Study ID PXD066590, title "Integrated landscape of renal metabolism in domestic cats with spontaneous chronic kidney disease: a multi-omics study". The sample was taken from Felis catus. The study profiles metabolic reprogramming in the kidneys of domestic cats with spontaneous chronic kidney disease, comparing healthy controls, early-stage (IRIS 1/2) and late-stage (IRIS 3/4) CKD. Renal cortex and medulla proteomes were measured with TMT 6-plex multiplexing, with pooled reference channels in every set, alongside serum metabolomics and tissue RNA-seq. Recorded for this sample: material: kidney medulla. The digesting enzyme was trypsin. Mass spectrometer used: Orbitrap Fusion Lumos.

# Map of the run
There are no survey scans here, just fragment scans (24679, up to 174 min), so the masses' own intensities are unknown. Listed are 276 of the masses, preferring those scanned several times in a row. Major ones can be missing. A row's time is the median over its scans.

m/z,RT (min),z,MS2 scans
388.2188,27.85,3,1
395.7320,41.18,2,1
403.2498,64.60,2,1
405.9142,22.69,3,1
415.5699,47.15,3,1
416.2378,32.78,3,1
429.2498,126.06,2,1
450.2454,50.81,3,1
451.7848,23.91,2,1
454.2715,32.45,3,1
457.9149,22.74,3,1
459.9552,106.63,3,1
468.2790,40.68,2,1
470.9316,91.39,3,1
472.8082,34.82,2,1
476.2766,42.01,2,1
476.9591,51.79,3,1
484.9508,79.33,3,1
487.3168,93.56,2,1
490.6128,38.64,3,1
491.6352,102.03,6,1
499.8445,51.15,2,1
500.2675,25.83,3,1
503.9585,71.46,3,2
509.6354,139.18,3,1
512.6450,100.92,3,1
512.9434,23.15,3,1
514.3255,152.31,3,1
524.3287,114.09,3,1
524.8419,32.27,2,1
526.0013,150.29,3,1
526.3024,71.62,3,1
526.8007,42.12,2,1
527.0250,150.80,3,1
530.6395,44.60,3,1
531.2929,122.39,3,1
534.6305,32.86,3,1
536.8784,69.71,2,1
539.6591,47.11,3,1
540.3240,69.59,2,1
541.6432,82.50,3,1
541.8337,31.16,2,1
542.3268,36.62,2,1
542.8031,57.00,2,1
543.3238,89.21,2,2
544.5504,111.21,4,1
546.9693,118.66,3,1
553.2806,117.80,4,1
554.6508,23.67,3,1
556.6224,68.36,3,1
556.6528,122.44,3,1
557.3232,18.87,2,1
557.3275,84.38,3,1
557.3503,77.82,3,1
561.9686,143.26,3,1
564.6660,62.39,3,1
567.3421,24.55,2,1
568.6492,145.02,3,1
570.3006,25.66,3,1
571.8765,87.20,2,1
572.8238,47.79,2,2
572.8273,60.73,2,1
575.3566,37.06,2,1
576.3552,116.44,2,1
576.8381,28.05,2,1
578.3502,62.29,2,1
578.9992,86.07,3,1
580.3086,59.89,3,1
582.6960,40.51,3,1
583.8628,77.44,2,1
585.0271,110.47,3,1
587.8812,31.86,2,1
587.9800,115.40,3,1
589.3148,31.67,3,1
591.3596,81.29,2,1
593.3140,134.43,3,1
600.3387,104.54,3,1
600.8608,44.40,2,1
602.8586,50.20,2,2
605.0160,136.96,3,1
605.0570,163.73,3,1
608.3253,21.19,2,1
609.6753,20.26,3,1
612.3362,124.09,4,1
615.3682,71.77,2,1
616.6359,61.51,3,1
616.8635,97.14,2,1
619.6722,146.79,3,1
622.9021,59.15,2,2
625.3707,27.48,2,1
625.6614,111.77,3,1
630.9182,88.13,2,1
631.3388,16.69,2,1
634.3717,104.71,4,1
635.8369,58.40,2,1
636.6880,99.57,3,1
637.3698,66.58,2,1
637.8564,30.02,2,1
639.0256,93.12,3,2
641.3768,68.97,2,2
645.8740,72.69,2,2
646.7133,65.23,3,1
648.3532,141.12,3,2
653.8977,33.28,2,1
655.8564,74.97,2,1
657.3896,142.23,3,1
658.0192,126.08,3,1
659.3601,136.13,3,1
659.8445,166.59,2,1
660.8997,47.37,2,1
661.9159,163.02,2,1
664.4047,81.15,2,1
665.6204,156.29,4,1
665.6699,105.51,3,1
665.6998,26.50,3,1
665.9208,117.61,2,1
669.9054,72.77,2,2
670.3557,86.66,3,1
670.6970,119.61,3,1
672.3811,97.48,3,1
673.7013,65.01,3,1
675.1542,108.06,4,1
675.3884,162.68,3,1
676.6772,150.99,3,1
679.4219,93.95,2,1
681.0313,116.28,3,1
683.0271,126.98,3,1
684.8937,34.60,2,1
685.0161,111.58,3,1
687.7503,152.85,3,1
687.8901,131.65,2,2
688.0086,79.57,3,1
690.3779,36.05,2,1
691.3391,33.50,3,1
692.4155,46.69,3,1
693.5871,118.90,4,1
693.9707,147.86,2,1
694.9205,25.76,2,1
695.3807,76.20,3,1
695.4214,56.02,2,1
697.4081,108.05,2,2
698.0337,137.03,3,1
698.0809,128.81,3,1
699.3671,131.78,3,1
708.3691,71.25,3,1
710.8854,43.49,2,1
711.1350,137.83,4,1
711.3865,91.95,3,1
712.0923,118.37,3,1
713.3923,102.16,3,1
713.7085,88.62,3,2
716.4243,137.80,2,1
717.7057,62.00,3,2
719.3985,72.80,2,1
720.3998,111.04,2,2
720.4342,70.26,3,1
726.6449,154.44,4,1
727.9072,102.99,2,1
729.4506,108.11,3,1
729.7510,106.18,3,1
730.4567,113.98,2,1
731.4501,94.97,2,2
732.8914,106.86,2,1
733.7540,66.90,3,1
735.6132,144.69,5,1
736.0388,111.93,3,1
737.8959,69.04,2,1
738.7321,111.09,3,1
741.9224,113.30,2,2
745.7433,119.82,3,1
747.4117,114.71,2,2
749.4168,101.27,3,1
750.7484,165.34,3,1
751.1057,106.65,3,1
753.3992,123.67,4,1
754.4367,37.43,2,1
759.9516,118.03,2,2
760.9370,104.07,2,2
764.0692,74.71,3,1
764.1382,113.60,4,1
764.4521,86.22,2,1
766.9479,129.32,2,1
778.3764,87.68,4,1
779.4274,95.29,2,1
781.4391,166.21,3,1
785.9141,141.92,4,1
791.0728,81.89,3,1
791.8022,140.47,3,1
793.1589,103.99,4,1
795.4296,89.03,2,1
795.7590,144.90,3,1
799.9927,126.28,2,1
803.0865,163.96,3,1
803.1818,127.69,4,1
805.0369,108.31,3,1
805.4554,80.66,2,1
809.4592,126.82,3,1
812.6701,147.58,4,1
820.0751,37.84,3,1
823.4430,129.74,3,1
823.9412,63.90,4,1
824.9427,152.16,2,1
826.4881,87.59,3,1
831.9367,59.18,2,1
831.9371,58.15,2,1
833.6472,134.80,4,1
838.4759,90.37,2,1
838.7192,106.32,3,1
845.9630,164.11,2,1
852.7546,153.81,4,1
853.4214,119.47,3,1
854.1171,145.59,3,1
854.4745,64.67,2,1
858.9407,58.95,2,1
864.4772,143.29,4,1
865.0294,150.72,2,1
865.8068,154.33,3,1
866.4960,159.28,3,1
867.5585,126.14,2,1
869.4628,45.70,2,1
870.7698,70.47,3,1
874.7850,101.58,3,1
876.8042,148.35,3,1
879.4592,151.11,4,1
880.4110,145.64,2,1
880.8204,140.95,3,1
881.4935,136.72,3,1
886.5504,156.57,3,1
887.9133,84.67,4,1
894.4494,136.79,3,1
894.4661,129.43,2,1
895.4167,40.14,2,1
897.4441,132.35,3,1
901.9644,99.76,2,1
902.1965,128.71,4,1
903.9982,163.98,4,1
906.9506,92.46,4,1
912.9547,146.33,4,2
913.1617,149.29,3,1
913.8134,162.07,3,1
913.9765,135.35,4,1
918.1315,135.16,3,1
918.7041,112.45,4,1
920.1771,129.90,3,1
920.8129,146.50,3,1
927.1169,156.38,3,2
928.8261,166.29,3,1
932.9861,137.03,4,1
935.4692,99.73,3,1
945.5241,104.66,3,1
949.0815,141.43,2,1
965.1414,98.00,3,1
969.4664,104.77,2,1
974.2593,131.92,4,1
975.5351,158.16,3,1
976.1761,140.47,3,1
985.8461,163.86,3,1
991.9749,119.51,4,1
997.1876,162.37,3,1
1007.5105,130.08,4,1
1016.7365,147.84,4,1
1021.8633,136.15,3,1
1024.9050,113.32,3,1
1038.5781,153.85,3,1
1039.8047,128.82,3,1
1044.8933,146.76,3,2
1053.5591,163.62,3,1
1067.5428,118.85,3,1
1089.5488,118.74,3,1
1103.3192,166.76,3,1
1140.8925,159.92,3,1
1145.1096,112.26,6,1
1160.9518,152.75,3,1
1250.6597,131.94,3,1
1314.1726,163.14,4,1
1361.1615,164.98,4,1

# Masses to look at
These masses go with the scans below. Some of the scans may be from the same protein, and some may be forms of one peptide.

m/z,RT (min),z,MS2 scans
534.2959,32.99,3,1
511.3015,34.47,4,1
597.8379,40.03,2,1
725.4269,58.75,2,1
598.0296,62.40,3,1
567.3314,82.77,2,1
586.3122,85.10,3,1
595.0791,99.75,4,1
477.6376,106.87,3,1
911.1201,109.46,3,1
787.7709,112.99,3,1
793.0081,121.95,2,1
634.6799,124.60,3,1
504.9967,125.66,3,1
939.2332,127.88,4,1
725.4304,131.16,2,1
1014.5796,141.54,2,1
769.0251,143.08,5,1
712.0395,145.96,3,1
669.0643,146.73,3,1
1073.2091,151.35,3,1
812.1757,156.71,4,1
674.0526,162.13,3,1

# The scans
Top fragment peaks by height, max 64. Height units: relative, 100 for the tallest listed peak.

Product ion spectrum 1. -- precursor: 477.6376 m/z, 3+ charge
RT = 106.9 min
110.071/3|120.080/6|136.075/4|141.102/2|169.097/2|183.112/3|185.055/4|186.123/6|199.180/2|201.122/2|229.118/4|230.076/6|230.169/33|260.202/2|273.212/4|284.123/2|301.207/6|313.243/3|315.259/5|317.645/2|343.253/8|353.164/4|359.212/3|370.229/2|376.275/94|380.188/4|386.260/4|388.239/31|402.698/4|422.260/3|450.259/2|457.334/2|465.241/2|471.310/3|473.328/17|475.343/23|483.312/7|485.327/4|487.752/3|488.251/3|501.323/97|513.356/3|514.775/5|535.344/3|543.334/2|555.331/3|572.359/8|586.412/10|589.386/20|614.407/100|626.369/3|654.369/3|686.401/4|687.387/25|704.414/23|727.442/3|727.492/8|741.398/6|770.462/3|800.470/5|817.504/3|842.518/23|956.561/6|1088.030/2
Candidate: [TMT6plex]-ASLLIDNVK[TMT6plex] (99%)
Protein: Long-chain-fatty-acid--CoA ligase (ACSL5, A0ABI7W132)
Ions assigned:
376.275: y_1 +K[TMT6plex]
475.343: y_2 +V
589.386: y_3 +N
704.414: y_4 +D
817.504: y_5 +I
301.207: b_1 +[TMT6plex]-A
388.239: b_2 +S
501.323: b_3 +L
614.407: b_4 +L
727.492: b_5 +I
842.518: b_6 +D
956.561: b_7 +N
457.334: y_2-H2O
572.359: y_3-NH3
686.401: y_4-H2O
687.387: y_4-NH3
800.470: y_5-NH3
370.229: b_2-H2O
483.312: b_3-H2O
273.212: a_1
473.328: a_3
586.412: a_4
183.112: SL-H2O internal
201.122: SL internal
229.118: ID internal
230.076: DN internal
230.169: whole tag

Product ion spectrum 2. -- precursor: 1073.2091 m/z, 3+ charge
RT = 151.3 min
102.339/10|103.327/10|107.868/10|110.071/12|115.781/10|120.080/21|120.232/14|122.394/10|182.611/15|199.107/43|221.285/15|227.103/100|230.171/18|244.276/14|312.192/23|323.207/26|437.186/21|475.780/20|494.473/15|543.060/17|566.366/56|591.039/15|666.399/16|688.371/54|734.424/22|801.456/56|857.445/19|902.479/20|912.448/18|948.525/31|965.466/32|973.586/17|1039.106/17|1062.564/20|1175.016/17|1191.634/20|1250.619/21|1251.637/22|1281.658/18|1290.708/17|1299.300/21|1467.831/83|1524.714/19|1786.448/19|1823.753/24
Candidate: [TMT6plex]-LTEDLFNQVPGIHC[Carbamidomethyl]NPLQGAMYAFPR (90%)
Protein: alanine transaminase (GPT2, A0ABI7W8L2)
Ions assigned:
912.448: y_8
1250.619: y_11 +PLQ
1524.714: y_13 +C[Carbamidomethyl]N
688.371: b_4
801.456: b_5 +L
948.525: b_6 +F
1062.564: b_7 +N
437.186: AMYA internal
110.071: immonium H
120.080: immonium F
230.171: whole tag

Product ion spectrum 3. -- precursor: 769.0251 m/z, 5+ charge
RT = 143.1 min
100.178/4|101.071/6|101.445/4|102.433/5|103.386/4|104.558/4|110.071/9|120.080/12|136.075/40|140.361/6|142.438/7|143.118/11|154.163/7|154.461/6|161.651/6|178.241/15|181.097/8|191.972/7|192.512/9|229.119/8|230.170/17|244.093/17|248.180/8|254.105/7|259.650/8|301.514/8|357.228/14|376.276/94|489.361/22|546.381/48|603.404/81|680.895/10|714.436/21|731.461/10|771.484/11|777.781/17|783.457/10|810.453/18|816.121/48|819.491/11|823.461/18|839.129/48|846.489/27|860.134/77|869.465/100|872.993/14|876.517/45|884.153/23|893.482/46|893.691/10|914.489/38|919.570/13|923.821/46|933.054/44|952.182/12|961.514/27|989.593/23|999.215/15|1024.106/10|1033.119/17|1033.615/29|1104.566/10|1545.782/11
Candidate: [TMT6plex]-LVVTEVATRPLTQNLLSHEDC[Carbamidomethyl]YILDQGGLK[TMT6plex] (99%)
Protein: Villin-1 (VIL1, A0ABI7YPH3)
Ions assigned:
376.276: y_1 +K[TMT6plex]
489.361: y_2 +L
546.381: y_3 +G
603.404: y_4 +G
731.461: y_5 +Q
846.489: y_6 +D
771.484: b_5
819.491: b_13++
876.517: b_14++ +N
933.054: b_15++ +L
989.593: b_16++ +L
1033.119: b_17++ +S
777.781: b_19+++ +HE
816.121: b_20+++ +D
869.465: b_21+++ +C[Carbamidomethyl]
923.821: b_22+++ +Y
961.514: b_23+++ +I
999.215: b_24+++ +L
714.436: y_5-NH3
1024.106: b_17-H2O++
229.119: EV internal
244.093: DQ internal
101.071: immonium Q
110.071: immonium H
136.075: immonium Y
230.170: whole tag
1033.615: b_17++ 13C

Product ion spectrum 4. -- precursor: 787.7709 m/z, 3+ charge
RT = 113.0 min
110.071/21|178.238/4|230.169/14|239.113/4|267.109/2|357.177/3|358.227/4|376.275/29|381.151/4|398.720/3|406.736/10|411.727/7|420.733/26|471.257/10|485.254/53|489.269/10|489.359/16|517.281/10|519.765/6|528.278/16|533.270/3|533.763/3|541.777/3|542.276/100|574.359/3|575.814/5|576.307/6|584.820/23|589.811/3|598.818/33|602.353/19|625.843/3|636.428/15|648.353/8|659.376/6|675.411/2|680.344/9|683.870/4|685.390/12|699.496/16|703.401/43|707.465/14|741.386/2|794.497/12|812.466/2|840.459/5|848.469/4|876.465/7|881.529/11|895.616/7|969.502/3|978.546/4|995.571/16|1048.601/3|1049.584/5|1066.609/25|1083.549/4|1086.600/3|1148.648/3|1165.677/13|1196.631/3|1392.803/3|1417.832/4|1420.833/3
Candidate: [TMT6plex]-GAMLTHENIVANSSAFLK[TMT6plex] (99%)
Protein: Long-chain-fatty-acid--CoA ligase (ACSL5, A0ABI7W132)
Ions assigned:
376.275: y_1 +K[TMT6plex]
489.359: y_2 +L
636.428: y_3 +F
707.465: y_4 +A
794.497: y_5 +S
881.529: y_6 +S
995.571: y_7 +N
1066.609: y_8 +A
1165.677: y_9 +V
1392.803: y_11 +NI
358.227: b_2 +[TMT6plex]-GA
489.269: b_3 +M
602.353: b_4 +L
703.401: b_5 +T
840.459: b_6 +H
420.733: b_6++
969.502: b_7 +E
485.254: b_7++
1083.549: b_8 +N
542.276: b_8++
1196.631: b_9 +I
598.818: b_9++
648.353: b_10++ +V
683.870: b_11++ +A
978.546: y_7-NH3
1048.601: y_8-H2O
1049.584: y_8-NH3
1148.648: y_9-NH3
471.257: b_3-H2O
685.390: b_5-H2O
411.727: b_6-H2O++
533.270: b_8-H2O++
533.763: b_8-NH3++
589.811: b_9-H2O++
574.359: a_4
812.466: a_6
239.113: TH internal
267.109: HE internal
357.177: ENI internal
381.151: HEN internal
110.071: immonium H
230.169: whole tag

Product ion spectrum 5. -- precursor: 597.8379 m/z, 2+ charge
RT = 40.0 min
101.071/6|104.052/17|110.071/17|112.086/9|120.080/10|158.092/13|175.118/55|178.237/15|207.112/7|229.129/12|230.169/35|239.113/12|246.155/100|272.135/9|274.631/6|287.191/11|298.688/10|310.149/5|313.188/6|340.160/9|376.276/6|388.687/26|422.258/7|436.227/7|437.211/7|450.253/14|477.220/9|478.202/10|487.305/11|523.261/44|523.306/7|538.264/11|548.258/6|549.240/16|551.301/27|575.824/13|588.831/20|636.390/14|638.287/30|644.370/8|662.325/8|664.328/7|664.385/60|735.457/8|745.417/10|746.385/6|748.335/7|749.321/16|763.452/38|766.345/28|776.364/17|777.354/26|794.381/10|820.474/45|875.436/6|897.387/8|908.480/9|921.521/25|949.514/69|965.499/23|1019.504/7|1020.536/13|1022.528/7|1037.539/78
Candidate: [TMT6plex]-GYTLVGEAR (99%)
Protein: Sushi domain-containing protein (A0ABI7W889)
Ions assigned:
175.118: y_1 +R
246.155: y_2 +A
644.370: y_6
745.417: y_7 +T
908.480: y_8 +Y
287.191: b_1 +[TMT6plex]-G
450.253: b_2 +Y
551.301: b_3 +T
664.385: b_4 +L
763.452: b_5 +V
820.474: b_6 +G
949.514: b_7 +E
158.092: y_1-NH3
229.129: y_2-NH3
422.258: a_2
523.306: a_3
636.390: a_4
735.457: a_5
921.521: a_7
588.831: parent-H2O++
112.086: immonium R-NH3
230.169: whole tag

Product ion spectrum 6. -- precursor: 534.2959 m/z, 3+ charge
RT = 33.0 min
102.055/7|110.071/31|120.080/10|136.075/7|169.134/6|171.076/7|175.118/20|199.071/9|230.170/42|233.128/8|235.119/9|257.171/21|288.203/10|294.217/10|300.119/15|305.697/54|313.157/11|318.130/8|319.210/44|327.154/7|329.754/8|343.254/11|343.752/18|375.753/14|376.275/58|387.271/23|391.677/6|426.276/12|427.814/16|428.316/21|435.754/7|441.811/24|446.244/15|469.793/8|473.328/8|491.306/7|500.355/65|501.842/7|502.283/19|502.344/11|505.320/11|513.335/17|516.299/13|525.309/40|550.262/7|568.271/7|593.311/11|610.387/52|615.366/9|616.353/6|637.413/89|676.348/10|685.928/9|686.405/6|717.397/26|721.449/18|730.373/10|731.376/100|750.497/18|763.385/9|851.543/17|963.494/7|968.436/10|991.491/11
Candidate: [TMT6plex]-ISGEDPYPHK[TMT6plex] (99%)
Protein: Lysine--tRNA ligase (KARS1, A0ABI7W7T6)
Ions assigned:
376.275: y_1 +K[TMT6plex]
513.335: y_2 +H
257.171: y_2++
610.387: y_3 +P
305.697: y_3++
435.754: y_5++ +PY
343.254: b_1 +[TMT6plex]-I
616.353: b_4 +SGE
731.376: b_5 +D
991.491: b_7 +PY
963.494: a_7
102.055: immonium E
110.071: immonium H
136.075: immonium Y
230.170: whole tag

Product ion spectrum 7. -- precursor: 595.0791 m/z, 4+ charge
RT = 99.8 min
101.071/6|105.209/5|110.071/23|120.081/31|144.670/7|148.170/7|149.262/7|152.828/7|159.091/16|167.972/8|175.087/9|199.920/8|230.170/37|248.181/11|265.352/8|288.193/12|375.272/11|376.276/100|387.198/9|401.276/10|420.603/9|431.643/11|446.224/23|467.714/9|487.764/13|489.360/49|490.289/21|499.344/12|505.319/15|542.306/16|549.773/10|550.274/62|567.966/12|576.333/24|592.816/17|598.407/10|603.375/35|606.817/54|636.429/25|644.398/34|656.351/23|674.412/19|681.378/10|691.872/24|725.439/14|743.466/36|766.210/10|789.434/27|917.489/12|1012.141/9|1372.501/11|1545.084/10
Against scan 4, the neutral mass is about 16.00 Da heavier. The peaks in common include scan 4's y_1, y_2 and y_3. Shifted by that mass, divided by the ion's charge: that scan's b_8++ to 550.274, b_9++ to 606.817, b_10++ to 656.351, b_11++ to 691.872.
Candidate: [TMT6plex]-GAM[Oxidation]LTHENIVANSSAFLK[TMT6plex] (90%)
Protein: Long-chain-fatty-acid--CoA ligase (ACSL5, A0ABI7W132)
Ions assigned:
376.276: y_1 +K[TMT6plex]
489.360: y_2 +L
636.429: y_3 +F
550.274: b_8++
606.817: b_9++ +I
656.351: b_10++ +V
691.872: b_11++ +A
110.071: immonium H
120.081: immonium F
230.170: whole tag

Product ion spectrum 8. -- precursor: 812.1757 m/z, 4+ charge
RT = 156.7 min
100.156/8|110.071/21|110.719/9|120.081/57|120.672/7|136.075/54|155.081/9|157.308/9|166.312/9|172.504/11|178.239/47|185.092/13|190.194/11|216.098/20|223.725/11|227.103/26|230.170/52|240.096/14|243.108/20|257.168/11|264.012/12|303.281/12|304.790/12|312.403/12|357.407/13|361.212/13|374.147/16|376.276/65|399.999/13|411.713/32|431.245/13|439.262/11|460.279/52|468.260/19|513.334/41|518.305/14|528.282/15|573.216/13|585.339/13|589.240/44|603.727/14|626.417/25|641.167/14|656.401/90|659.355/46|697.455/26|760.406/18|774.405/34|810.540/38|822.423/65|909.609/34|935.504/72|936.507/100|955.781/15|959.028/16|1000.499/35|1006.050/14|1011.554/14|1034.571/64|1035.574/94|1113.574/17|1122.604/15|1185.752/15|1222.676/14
Candidate: [TMT6plex]-MVPVPSSTFGSFFDGDC[Carbamidomethyl]YIVLAIHK[TMT6plex] (90%)
Protein: Villin-1 (VIL1, A0ABI7YPH3)
Ions assigned:
376.276: y_1 +K[TMT6plex]
513.334: y_2 +H
257.168: y_2++
626.417: y_3 +I
697.455: y_4 +A
810.540: y_5 +L
909.609: y_6 +V
1185.752: y_8 +YI
361.212: b_1 +[TMT6plex]-M
460.279: b_2 +V
656.401: b_4 +PV
110.071: immonium H
120.081: immonium F
136.075: immonium Y
230.170: whole tag

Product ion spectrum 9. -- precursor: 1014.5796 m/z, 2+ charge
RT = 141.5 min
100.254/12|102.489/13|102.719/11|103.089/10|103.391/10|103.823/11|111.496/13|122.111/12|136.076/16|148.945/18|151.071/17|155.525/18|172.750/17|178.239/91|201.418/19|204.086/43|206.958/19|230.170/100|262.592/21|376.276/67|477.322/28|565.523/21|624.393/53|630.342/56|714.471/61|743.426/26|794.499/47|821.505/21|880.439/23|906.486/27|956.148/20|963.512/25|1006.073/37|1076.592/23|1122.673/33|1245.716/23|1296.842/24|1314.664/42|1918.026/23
Candidate: [TMT6plex]-ANNTLYGLSAGIFTK[TMT6plex] (99%)
Protein: Aldehyde dehydrogenase domain-containing protein (ALDH1A1, A0ABI7Y9T4)
Ions assigned:
376.276: y_1 +K[TMT6plex]
477.322: y_2 +T
624.393: y_3 +F
794.499: y_5 +GI
1122.673: y_9
630.342: b_4
743.426: b_5 +L
906.486: b_6 +Y
963.512: b_7 +G
1076.592: b_8 +L
1006.073: parent-NH3++
136.076: immonium Y
230.170: whole tag

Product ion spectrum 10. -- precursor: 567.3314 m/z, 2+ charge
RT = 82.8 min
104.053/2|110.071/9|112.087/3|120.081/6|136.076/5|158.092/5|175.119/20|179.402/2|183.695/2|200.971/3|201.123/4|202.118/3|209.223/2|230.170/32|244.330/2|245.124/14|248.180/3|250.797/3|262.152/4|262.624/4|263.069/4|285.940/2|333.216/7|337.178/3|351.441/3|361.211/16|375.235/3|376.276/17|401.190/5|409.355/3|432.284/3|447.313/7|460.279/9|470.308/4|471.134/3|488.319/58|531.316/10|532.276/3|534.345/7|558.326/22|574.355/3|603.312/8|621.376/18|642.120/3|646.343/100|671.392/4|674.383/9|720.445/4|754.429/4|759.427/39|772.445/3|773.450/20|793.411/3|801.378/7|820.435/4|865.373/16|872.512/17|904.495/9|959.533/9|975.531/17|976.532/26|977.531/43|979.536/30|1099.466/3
Candidate: [TMT6plex]-MVADIISR (99%)
Protein: Villin-1 (VIL1, A0ABI7YPH3)
Ions assigned:
175.119: y_1 +R
262.152: y_2 +S
375.235: y_3 +I
488.319: y_4 +I
674.383: y_6 +AD
773.450: y_7 +V
361.211: b_1 +[TMT6plex]-M
460.279: b_2 +V
531.316: b_3 +A
646.343: b_4 +D
759.427: b_5 +I
872.512: b_6 +I
158.092: y_1-NH3
245.124: y_2-NH3
470.308: y_4-H2O
333.216: a_1
432.284: a_2
558.326: parent-H2O++
201.123: IS internal
104.053: immonium M
112.087: immonium R-NH3
230.170: whole tag
Looks chimeric with: [TMT6plex]-GMGGAM[Oxidation]DLVSSAK[TMT6plex], 3+, precursor 566.64. Ions: y_1 376.276, y_2 447.313, b_4 532.276, y_3 534.345, b_5 603.312, y_4 621.376, y_5 720.445, b_7 865.373

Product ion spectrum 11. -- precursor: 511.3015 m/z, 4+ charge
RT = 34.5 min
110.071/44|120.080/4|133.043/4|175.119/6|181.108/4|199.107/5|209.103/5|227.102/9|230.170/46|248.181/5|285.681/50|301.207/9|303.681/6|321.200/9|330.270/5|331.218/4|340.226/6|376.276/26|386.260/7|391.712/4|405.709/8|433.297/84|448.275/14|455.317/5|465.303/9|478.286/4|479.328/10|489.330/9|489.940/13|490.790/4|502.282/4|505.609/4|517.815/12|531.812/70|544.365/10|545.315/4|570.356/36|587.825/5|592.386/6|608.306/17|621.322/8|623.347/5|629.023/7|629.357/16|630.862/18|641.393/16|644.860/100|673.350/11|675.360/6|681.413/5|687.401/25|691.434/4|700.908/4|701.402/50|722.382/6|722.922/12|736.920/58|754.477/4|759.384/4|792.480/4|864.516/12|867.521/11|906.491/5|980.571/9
Candidate: [TMT6plex]-AFC[Carbamidomethyl]PK[TMT6plex]PEIAHGK[TMT6plex] (99%)
Protein: Sushi domain-containing protein (A0ABI7W889)
Ions assigned:
376.276: y_1 +K[TMT6plex]
433.297: y_2 +G
570.356: y_3 +H
285.681: y_3++
641.393: y_4 +A
321.200: y_4++
754.477: y_5 +I
980.571: y_7 +PE
490.790: y_7++
301.207: b_1 +[TMT6plex]-A
448.275: b_2 +F
608.306: b_3 +C[Carbamidomethyl]
531.812: b_5++ +PK[TMT6plex]
644.860: b_7++ +PE
701.402: b_8++ +I
736.920: b_9++ +A
181.108: AH-CO internal
199.107: PE-CO internal
209.103: AH internal
227.102: PE internal
455.317: PK[TMT6plex] internal
681.413: PK[TMT6plex]PE internal
110.071: immonium H
120.080: immonium F
133.043: immonium C(cam)
230.170: whole tag

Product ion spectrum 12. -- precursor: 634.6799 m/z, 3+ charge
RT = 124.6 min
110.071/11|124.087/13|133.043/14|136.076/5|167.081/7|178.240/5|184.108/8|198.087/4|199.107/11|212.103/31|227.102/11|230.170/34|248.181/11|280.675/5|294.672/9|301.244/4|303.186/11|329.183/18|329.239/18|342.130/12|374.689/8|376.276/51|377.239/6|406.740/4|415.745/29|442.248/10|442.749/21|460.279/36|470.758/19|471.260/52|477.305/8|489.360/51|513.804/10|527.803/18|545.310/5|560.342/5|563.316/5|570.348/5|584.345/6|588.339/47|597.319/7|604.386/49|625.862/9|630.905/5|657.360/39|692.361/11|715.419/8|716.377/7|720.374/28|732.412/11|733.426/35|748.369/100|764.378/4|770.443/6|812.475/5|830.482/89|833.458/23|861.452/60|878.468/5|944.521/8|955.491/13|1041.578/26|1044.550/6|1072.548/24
Candidate: [TMT6plex]-VMQC[Carbamidomethyl]LPNPEDLK[TMT6plex] (99%)
Protein: Sushi domain-containing protein (A0ABI7W889)
Ions assigned:
376.276: y_1 +K[TMT6plex]
489.360: y_2 +L
604.386: y_3 +D
733.426: y_4 +E
830.482: y_5 +P
415.745: y_5++
944.521: y_6 +N
1041.578: y_7 +P
329.239: b_1 +[TMT6plex]-V
460.279: b_2 +M
588.339: b_3 +Q
748.369: b_4 +C[Carbamidomethyl]
861.452: b_5 +L
1072.548: b_7 +PN
715.419: y_4-H2O
812.475: y_5-H2O
406.740: y_5-H2O++
301.244: a_1
560.342: a_3
720.374: a_4
833.458: a_5
1044.550: a_7
184.108: PN-CO internal
199.107: PE-CO internal
212.103: PN internal
227.102: PE internal
342.130: PED internal
133.043: immonium C(cam)
230.170: whole tag

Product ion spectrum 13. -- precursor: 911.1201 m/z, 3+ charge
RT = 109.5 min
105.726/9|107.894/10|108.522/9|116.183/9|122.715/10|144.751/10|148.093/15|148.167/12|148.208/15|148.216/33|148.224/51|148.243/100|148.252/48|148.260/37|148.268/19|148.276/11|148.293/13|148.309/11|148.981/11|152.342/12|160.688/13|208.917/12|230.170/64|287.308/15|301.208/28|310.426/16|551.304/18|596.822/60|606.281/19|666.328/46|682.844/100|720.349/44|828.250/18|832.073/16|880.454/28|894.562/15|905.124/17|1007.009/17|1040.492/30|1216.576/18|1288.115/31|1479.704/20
Candidate: [TMT6plex]-ASYDTLC[Carbamidomethyl]VLDGDK[TMT6plex]DSINC[Carbamidomethyl]AR (90%)
Protein: ubiquitinyl hydrolase 1 (USP9X, A0ABI7VT63)
Ions assigned:
720.349: y_6
596.822: y_8++ +K[TMT6plex]D
682.844: y_10++ +GD
1479.704: y_11 +D
301.208: b_1 +[TMT6plex]-A
551.304: b_3 +SY
666.328: b_4 +D
880.454: b_6 +TL
1040.492: b_7 +C[Carbamidomethyl]
905.124: parent-H2O+++
230.170: whole tag

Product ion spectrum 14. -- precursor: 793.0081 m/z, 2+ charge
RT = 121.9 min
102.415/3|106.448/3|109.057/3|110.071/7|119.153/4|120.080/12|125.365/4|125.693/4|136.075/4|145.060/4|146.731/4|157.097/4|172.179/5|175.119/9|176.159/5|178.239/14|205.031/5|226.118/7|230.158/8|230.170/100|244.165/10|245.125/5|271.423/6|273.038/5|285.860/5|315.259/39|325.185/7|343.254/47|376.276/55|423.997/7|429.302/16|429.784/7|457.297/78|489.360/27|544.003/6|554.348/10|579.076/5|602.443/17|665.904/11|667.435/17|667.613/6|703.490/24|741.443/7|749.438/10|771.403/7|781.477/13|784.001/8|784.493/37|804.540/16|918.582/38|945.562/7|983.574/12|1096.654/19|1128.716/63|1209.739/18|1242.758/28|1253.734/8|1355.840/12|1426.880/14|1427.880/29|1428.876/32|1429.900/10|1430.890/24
Candidate: [TMT6plex]-LNPINTTLLK[TMT6plex] (99%)
Protein: N-myc downstream-regulated gene 3 protein (NDRG3, A0ABI8ADY8)
Ions assigned:
376.276: y_1 +K[TMT6plex]
489.360: y_2 +L
602.443: y_3 +L
703.490: y_4 +T
804.540: y_5 +T
918.582: y_6 +N
1128.716: y_8 +PI
1242.758: y_9 +N
343.254: b_1 +[TMT6plex]-L
457.297: b_2 +N
554.348: b_3 +P
667.435: b_4 +I
781.477: b_5 +N
983.574: b_7 +TT
1096.654: b_8 +L
1209.739: b_9 +L
315.259: a_1
429.302: a_2
784.001: parent-H2O++
784.493: parent-NH3++
325.185: NPI internal
230.170: whole tag

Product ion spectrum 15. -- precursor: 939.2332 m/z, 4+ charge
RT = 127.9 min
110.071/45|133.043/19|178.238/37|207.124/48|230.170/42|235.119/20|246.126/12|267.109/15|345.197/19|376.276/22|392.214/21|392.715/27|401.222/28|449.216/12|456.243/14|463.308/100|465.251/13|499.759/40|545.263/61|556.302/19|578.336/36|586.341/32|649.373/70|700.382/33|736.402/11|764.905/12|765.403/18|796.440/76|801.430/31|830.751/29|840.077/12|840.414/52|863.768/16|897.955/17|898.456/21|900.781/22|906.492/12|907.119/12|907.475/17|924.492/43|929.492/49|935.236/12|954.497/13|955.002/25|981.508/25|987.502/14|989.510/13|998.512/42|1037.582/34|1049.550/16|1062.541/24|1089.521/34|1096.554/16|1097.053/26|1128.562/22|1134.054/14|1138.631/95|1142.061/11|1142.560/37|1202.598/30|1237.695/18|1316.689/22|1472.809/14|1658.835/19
Candidate: [TMT6plex]-DIQNTQC[Carbamidomethyl]LLNVEHLSAGC[Carbamidomethyl]PHVTLQFADSK[TMT6plex] (99%)
Protein: Staphylococcal nuclease domain-containing protein (SND1, A0ABI7WSD9)
Ions assigned:
376.276: y_1 +K[TMT6plex]
463.308: y_2 +S
578.336: y_3 +D
649.373: y_4 +A
796.440: y_5 +F
924.492: y_6 +Q
1037.582: y_7 +L
1138.631: y_8 +T
1237.695: y_9 +V
736.402: y_11++ +PH
345.197: b_1 +[TMT6plex]-D
586.341: b_3 +IQ
700.382: b_4 +N
801.430: b_5 +T
929.492: b_6 +Q
1089.521: b_7 +C[Carbamidomethyl]
1202.598: b_8 +L
897.955: b_13++
954.497: b_14++ +L
1142.061: b_18++
906.492: y_6-H2O
907.475: y_6-NH3
207.124: PH-CO internal
235.119: PH internal
267.109: EH internal
456.243: LNVE internal
110.071: immonium H
133.043: immonium C(cam)
230.170: whole tag
898.456: b_13++ 13C
955.002: b_14++ 13C

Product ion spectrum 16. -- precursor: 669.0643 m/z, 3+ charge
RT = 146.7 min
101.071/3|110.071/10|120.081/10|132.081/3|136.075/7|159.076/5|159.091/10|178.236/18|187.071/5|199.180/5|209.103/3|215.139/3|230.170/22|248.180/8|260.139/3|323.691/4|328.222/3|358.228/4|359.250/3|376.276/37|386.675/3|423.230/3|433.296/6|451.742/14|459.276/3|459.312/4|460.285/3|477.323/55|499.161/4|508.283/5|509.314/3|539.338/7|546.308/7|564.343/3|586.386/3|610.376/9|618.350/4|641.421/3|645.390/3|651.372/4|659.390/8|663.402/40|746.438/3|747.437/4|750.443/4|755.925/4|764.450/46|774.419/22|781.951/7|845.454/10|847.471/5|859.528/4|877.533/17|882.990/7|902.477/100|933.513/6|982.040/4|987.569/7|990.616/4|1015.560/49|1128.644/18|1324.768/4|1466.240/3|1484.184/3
Candidate: [TMT6plex]-QTSLDAGILITWTK[TMT6plex] (99%)
Protein: hexokinase (HK1, A0ABI7Y7U3)
Ions assigned:
376.276: y_1 +K[TMT6plex]
477.323: y_2 +T
663.402: y_3 +W
764.450: y_4 +T
877.533: y_5 +I
990.616: y_6 +L
358.228: b_1 +[TMT6plex]-Q
459.276: b_2 +T
546.308: b_3 +S
659.390: b_4 +L
774.419: b_5 +D
845.454: b_6 +A
902.477: b_7 +G
1015.560: b_8 +I
1128.644: b_9 +L
359.250: y_1-NH3
459.312: y_2-H2O
645.390: y_3-H2O
323.691: y_3-NH3++
746.438: y_4-H2O
859.528: y_5-H2O
1324.768: b_11-H2O
987.569: a_8
159.076: DA-CO internal
187.071: DA internal
215.139: IT internal
328.222: LIT internal
101.071: immonium Q
159.091: immonium W
230.170: whole tag

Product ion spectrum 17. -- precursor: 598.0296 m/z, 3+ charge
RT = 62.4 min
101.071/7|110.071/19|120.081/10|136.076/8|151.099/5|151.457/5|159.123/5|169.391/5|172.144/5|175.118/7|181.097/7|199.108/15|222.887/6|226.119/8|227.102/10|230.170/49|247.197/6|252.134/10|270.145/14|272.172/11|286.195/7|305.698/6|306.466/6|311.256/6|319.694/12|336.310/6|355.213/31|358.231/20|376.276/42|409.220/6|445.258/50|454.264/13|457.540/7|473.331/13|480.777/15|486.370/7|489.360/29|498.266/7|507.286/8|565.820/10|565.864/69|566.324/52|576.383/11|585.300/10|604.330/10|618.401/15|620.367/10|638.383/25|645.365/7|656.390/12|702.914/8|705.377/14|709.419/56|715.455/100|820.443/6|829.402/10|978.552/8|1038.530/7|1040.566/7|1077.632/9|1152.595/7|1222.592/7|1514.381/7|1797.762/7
Candidate: [TMT6plex]-AHSLAPTAVPELK[TMT6plex] (99%)
Protein: Nicotinamide-nucleotide adenylyltransferase (NMNAT3, A0ABI7XRB7)
Ions assigned:
376.276: y_1 +K[TMT6plex]
489.360: y_2 +L
618.401: y_3 +E
715.455: y_4 +P
358.231: y_4++
638.383: b_4
319.694: b_4++
709.419: b_5 +A
355.213: b_5++
454.264: b_7++ +PT
978.552: b_8 +A
1077.632: b_9 +V
507.286: b_3-H2O
620.367: b_4-H2O
445.258: b_7-H2O++
480.777: b_8-H2O++
181.097: PT-H2O internal
199.108: PT internal
227.102: PE internal
252.134: APT-H2O internal
270.145: APT internal
409.220: HSLA internal
110.071: immonium H
230.170: whole tag

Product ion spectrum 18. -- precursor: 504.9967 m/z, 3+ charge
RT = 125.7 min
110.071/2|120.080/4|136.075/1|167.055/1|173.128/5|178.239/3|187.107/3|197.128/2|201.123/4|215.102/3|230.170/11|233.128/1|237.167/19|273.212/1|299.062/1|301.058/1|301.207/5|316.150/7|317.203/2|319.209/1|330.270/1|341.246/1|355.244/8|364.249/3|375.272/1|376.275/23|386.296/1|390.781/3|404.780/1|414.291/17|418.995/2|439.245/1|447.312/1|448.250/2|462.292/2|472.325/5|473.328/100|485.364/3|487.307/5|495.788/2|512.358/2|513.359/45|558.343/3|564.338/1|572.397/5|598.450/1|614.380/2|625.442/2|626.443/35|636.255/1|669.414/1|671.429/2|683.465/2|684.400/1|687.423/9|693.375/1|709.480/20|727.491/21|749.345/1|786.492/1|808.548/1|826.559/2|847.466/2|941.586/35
Candidate: [TMT6plex]-ALVITVDVPK[TMT6plex] (99%)
Protein: FMN hydroxy acid dehydrogenase domain-containing protein (HAO2, A0ABI8A0C7)
Ions assigned:
376.275: y_1 +K[TMT6plex]
473.328: y_2 +P
237.167: y_2++
572.397: y_3 +V
687.423: y_4 +D
786.492: y_5 +V
301.207: b_1 +[TMT6plex]-A
414.291: b_2 +L
513.359: b_3 +V
626.443: b_4 +I
727.491: b_5 +T
826.559: b_6 +V
941.586: b_7 +D
669.414: y_4-H2O
709.480: b_5-H2O
808.548: b_6-H2O
273.212: a_1
386.296: a_2
485.364: a_3
598.450: a_4
173.128: TV-CO internal
187.107: VD-CO internal
197.128: VP internal
201.123: TV internal
215.102: VD internal
316.150: TVD internal
230.170: whole tag

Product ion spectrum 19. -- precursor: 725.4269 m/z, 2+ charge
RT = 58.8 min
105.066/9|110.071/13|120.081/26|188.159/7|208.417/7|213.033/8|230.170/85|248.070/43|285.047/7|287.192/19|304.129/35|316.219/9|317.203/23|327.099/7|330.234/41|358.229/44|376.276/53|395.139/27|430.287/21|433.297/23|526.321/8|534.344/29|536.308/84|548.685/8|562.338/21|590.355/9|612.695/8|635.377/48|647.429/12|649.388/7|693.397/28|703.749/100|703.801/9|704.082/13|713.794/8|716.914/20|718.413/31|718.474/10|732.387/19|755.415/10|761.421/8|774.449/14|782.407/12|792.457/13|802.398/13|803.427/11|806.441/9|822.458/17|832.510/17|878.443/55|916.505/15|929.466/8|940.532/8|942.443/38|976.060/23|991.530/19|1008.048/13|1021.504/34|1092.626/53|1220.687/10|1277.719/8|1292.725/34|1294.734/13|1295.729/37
Candidate: [TMT6plex]-GAPYNALTGK[TMT6plex] (99%)
Protein: Cytochrome b5 heme-binding domain-containing protein (NENF, A0ABI7W6X1)
Ions assigned:
376.276: y_1 +K[TMT6plex]
433.297: y_2 +G
534.344: y_3 +T
647.429: y_4 +L
832.510: y_6 +NA
1092.626: y_8 +PY
287.192: b_1 +[TMT6plex]-G
358.229: b_2 +A
732.387: b_5 +PYN
803.427: b_6 +A
916.505: b_7 +L
330.234: a_2
716.914: parent-NH3++
230.170: whole tag

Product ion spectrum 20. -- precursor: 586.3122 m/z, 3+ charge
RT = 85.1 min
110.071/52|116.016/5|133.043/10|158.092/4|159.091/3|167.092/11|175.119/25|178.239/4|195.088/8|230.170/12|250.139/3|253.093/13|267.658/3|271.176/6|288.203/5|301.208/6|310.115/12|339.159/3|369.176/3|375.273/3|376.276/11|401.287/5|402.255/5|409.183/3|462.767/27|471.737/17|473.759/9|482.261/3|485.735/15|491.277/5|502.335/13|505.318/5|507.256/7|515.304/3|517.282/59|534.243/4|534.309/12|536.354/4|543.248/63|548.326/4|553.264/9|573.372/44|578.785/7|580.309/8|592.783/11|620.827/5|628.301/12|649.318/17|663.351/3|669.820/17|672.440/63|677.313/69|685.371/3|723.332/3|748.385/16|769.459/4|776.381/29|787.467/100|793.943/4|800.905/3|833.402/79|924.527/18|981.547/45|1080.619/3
Candidate: [TMT6plex]-ATDC[Carbamidomethyl]VGHDVATLLR (99%)
Protein: hexokinase (HK1, A0ABI7Y7U3)
Ions assigned:
175.119: y_1 +R
288.203: y_2 +L
401.287: y_3 +L
502.335: y_4 +T
573.372: y_5 +A
672.440: y_6 +V
787.467: y_7 +D
924.527: y_8 +H
462.767: y_8++
981.547: y_9 +G
491.277: y_9++
1080.619: y_10 +V
620.827: y_11++ +C[Carbamidomethyl]
301.208: b_1 +[TMT6plex]-A
402.255: b_2 +T
517.282: b_3 +D
677.313: b_4 +C[Carbamidomethyl]
776.381: b_5 +V
833.402: b_6 +G
485.735: b_7++ +H
543.248: b_8++ +D
592.783: b_9++ +V
628.301: b_10++ +A
158.092: y_1-NH3
271.176: y_2-NH3
769.459: y_7-H2O
534.243: b_8-H2O++
669.820: b_11-H2O++
649.318: a_4
748.385: a_5
580.309: parent-H2O+++
167.092: GH-CO internal
195.088: GH internal
253.093: HD internal
310.115: GHD internal
409.183: VGHD internal
110.071: immonium H
133.043: immonium C(cam)
230.170: whole tag

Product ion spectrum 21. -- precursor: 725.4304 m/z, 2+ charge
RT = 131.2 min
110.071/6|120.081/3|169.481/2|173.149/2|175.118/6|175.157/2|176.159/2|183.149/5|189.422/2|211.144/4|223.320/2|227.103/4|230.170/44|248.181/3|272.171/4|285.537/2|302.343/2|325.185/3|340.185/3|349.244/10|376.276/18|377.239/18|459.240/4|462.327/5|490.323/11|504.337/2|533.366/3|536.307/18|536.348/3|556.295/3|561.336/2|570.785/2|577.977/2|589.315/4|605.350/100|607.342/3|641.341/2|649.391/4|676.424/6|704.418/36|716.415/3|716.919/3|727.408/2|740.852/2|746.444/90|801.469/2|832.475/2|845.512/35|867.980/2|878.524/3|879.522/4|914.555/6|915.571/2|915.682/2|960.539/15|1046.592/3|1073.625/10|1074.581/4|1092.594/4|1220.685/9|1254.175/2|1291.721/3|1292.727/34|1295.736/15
Candidate: [TMT6plex]-FLDVPLC[Carbamidomethyl]K[TMT6plex] (99%)
Protein: Folate receptor-like domain-containing protein (FOLR1, A0ABI8A8Z9)
Ions assigned:
376.276: y_1 +K[TMT6plex]
536.307: y_2 +C[Carbamidomethyl]
649.391: y_3 +L
746.444: y_4 +P
845.512: y_5 +V
960.539: y_6 +D
1073.625: y_7 +L
377.239: b_1 +[TMT6plex]-F
490.323: b_2 +L
605.350: b_3 +D
704.418: b_4 +V
801.469: b_5 +P
914.555: b_6 +L
1074.581: b_7 +C[Carbamidomethyl]
349.244: a_1
462.327: a_2
676.424: a_4
1046.592: a_7
716.919: parent-NH3++
183.149: PL-CO internal
211.144: PL internal
120.081: immonium F
230.170: whole tag

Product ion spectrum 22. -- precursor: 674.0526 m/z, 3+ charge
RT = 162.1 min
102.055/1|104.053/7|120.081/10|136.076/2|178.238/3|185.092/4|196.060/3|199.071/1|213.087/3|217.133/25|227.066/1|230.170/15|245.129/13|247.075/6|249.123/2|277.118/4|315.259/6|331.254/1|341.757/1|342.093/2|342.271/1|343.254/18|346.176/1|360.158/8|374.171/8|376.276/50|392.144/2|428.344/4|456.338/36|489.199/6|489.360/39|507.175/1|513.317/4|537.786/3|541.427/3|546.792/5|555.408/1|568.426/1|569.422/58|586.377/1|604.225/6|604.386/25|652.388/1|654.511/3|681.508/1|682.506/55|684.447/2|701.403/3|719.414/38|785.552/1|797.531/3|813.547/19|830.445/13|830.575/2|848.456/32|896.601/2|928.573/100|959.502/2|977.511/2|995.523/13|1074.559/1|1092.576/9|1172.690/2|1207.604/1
Candidate: [TMT6plex]-LIILMDPFEDDLK[TMT6plex] (99%)
Protein: Long-chain-fatty-acid--CoA ligase (ACSL5, A0ABI7W132)
Ions assigned:
376.276: y_1 +K[TMT6plex]
489.360: y_2 +L
604.386: y_3 +D
719.414: y_4 +D
848.456: y_5 +E
995.523: y_6 +F
1092.576: y_7 +P
546.792: y_7++
1207.604: y_8 +D
343.254: b_1 +[TMT6plex]-L
456.338: b_2 +I
569.422: b_3 +I
682.506: b_4 +L
813.547: b_5 +M
928.573: b_6 +D
1172.690: b_8 +PF
586.377: y_3-H2O
701.403: y_4-H2O
830.445: y_5-H2O
977.511: y_6-H2O
1074.559: y_7-H2O
537.786: y_7-H2O++
315.259: a_1
428.344: a_2
541.427: a_3
654.511: a_4
785.552: a_5
185.092: DP-CO internal
213.087: DP internal
217.133: PF-CO internal
245.129: PF internal
247.075: MD internal
249.123: FE-CO internal
277.118: FE internal
360.158: LMD internal
374.171: PFE internal
392.144: FED internal
489.199: DPFE internal
507.175: FEDD internal
604.225: PFEDD internal
102.055: immonium E
104.053: immonium M
120.081: immonium F
230.170: whole tag

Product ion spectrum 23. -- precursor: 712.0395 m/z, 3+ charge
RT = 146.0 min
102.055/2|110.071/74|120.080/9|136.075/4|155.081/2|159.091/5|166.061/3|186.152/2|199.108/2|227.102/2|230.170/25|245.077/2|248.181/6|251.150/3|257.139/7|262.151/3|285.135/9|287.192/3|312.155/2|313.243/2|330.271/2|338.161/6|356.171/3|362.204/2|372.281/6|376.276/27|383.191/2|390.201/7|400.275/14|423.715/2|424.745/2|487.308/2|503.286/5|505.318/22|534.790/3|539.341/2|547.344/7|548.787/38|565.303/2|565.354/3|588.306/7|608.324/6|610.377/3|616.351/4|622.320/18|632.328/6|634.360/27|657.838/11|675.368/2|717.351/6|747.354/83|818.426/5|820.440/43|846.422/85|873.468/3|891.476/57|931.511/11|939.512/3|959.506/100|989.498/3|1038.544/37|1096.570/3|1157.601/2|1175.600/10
Candidate: [TMT6plex]-C[Carbamidomethyl]IEDVIHFAWEEK[TMT6plex] (99%)
Protein: alanine transaminase (GPT2, A0ABI7W8L2)
Ions assigned:
376.276: y_1 +K[TMT6plex]
505.318: y_2 +E
634.360: y_3 +E
820.440: y_4 +W
891.476: y_5 +A
1038.544: y_6 +F
1175.600: y_7 +H
588.306: y_7++
390.201: b_1 +[TMT6plex]-C[Carbamidomethyl]
503.286: b_2 +I
632.328: b_3 +E
747.354: b_4 +D
846.422: b_5 +V
959.506: b_6 +I
1096.570: b_7 +H
548.787: b_7++
622.320: b_8++ +F
657.838: b_9++ +A
487.308: y_2-H2O
616.351: y_3-H2O
873.468: y_5-H2O
1157.601: y_7-H2O
362.204: a_1
818.426: a_5
931.511: a_6
245.077: ED internal
251.150: IH internal
257.139: HF-CO internal
285.135: HF internal
356.171: HFA internal
102.055: immonium E
110.071: immonium H
120.080: immonium F
159.091: immonium W
230.170: whole tag

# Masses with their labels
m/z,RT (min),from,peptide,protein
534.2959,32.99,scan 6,[TMT6plex]-ISGEDPYPHK[TMT6plex],KARS1
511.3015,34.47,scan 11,[TMT6plex]-AFC[Carbamidomethyl]PK[TMT6plex]PEIAHGK[TMT6plex],Sushi domain-containing protein (A0ABI7W889)
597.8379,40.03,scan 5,[TMT6plex]-GYTLVGEAR,Sushi domain-containing protein (A0ABI7W889)
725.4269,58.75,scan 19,[TMT6plex]-GAPYNALTGK[TMT6plex],NENF
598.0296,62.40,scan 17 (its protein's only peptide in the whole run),[TMT6plex]-AHSLAPTAVPELK[TMT6plex],NMNAT3 (rests on one peptide)
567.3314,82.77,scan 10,[TMT6plex]-MVADIISR,VIL1
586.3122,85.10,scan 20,[TMT6plex]-ATDC[Carbamidomethyl]VGHDVATLLR,HK1
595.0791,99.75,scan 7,[TMT6plex]-GAM[Oxidation]LTHENIVANSSAFLK[TMT6plex],ACSL5
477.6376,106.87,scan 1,[TMT6plex]-ASLLIDNVK[TMT6plex],ACSL5
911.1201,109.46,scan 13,[TMT6plex]-ASYDTLC[Carbamidomethyl]VLDGDK[TMT6plex]DSINC[Carbamidomethyl]AR,USP9X
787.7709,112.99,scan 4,[TMT6plex]-GAMLTHENIVANSSAFLK[TMT6plex],ACSL5
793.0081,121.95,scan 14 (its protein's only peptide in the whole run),[TMT6plex]-LNPINTTLLK[TMT6plex],NDRG3 (rests on one peptide)
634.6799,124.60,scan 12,[TMT6plex]-VMQC[Carbamidomethyl]LPNPEDLK[TMT6plex],Sushi domain-containing protein (A0ABI7W889)
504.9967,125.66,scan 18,[TMT6plex]-ALVITVDVPK[TMT6plex],HAO2
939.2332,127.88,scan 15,[TMT6plex]-DIQNTQC[Carbamidomethyl]LLNVEHLSAGC[Carbamidomethyl]PHVTLQFADSK[TMT6plex],SND1
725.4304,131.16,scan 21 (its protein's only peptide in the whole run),[TMT6plex]-FLDVPLC[Carbamidomethyl]K[TMT6plex],FOLR1 (rests on one peptide)
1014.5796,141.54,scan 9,[TMT6plex]-ANNTLYGLSAGIFTK[TMT6plex],ALDH1A1
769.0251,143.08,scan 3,[TMT6plex]-LVVTEVATRPLTQNLLSHEDC[Carbamidomethyl]YILDQGGLK[TMT6plex],VIL1
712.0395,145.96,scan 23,[TMT6plex]-C[Carbamidomethyl]IEDVIHFAWEEK[TMT6plex],GPT2
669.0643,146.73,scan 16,[TMT6plex]-QTSLDAGILITWTK[TMT6plex],HK1
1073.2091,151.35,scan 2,[TMT6plex]-LTEDLFNQVPGIHC[Carbamidomethyl]NPLQGAMYAFPR,GPT2
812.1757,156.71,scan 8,[TMT6plex]-MVPVPSSTFGSFFDGDC[Carbamidomethyl]YIVLAIHK[TMT6plex],VIL1
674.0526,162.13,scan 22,[TMT6plex]-LIILMDPFEDDLK[TMT6plex],ACSL5

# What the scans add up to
- Scans 1, 4, 7 and 22: 3 peptides of Long-chain-fatty-acid--CoA ligase (ACSL5, A0ABI7W132). These scans cover residues 244-252, 261-273 and 323-340 of its 736 residues.
- Scans 2 and 23: 2 peptides of alanine transaminase (GPT2, A0ABI7W8L2). These scans cover residues 438-450 and 576-601 of its 724 residues.
- Scans 3, 8 and 10: 3 peptides of Villin-1 (VIL1, A0ABI7YPH3). These scans cover residues 29-53, 265-294 and 572-579 of its 827 residues.
- Scans 5, 11 and 12: 3 peptides of Sushi domain-containing protein (A0ABI7W889). These scans cover residues 62-70, 87-98 and 160-171 of its 202 residues.
- Scans 16 and 20: 2 peptides of hexokinase (HK1, A0ABI7Y7U3). These scans cover residues 747-760 and 764-777 of its 1056 residues.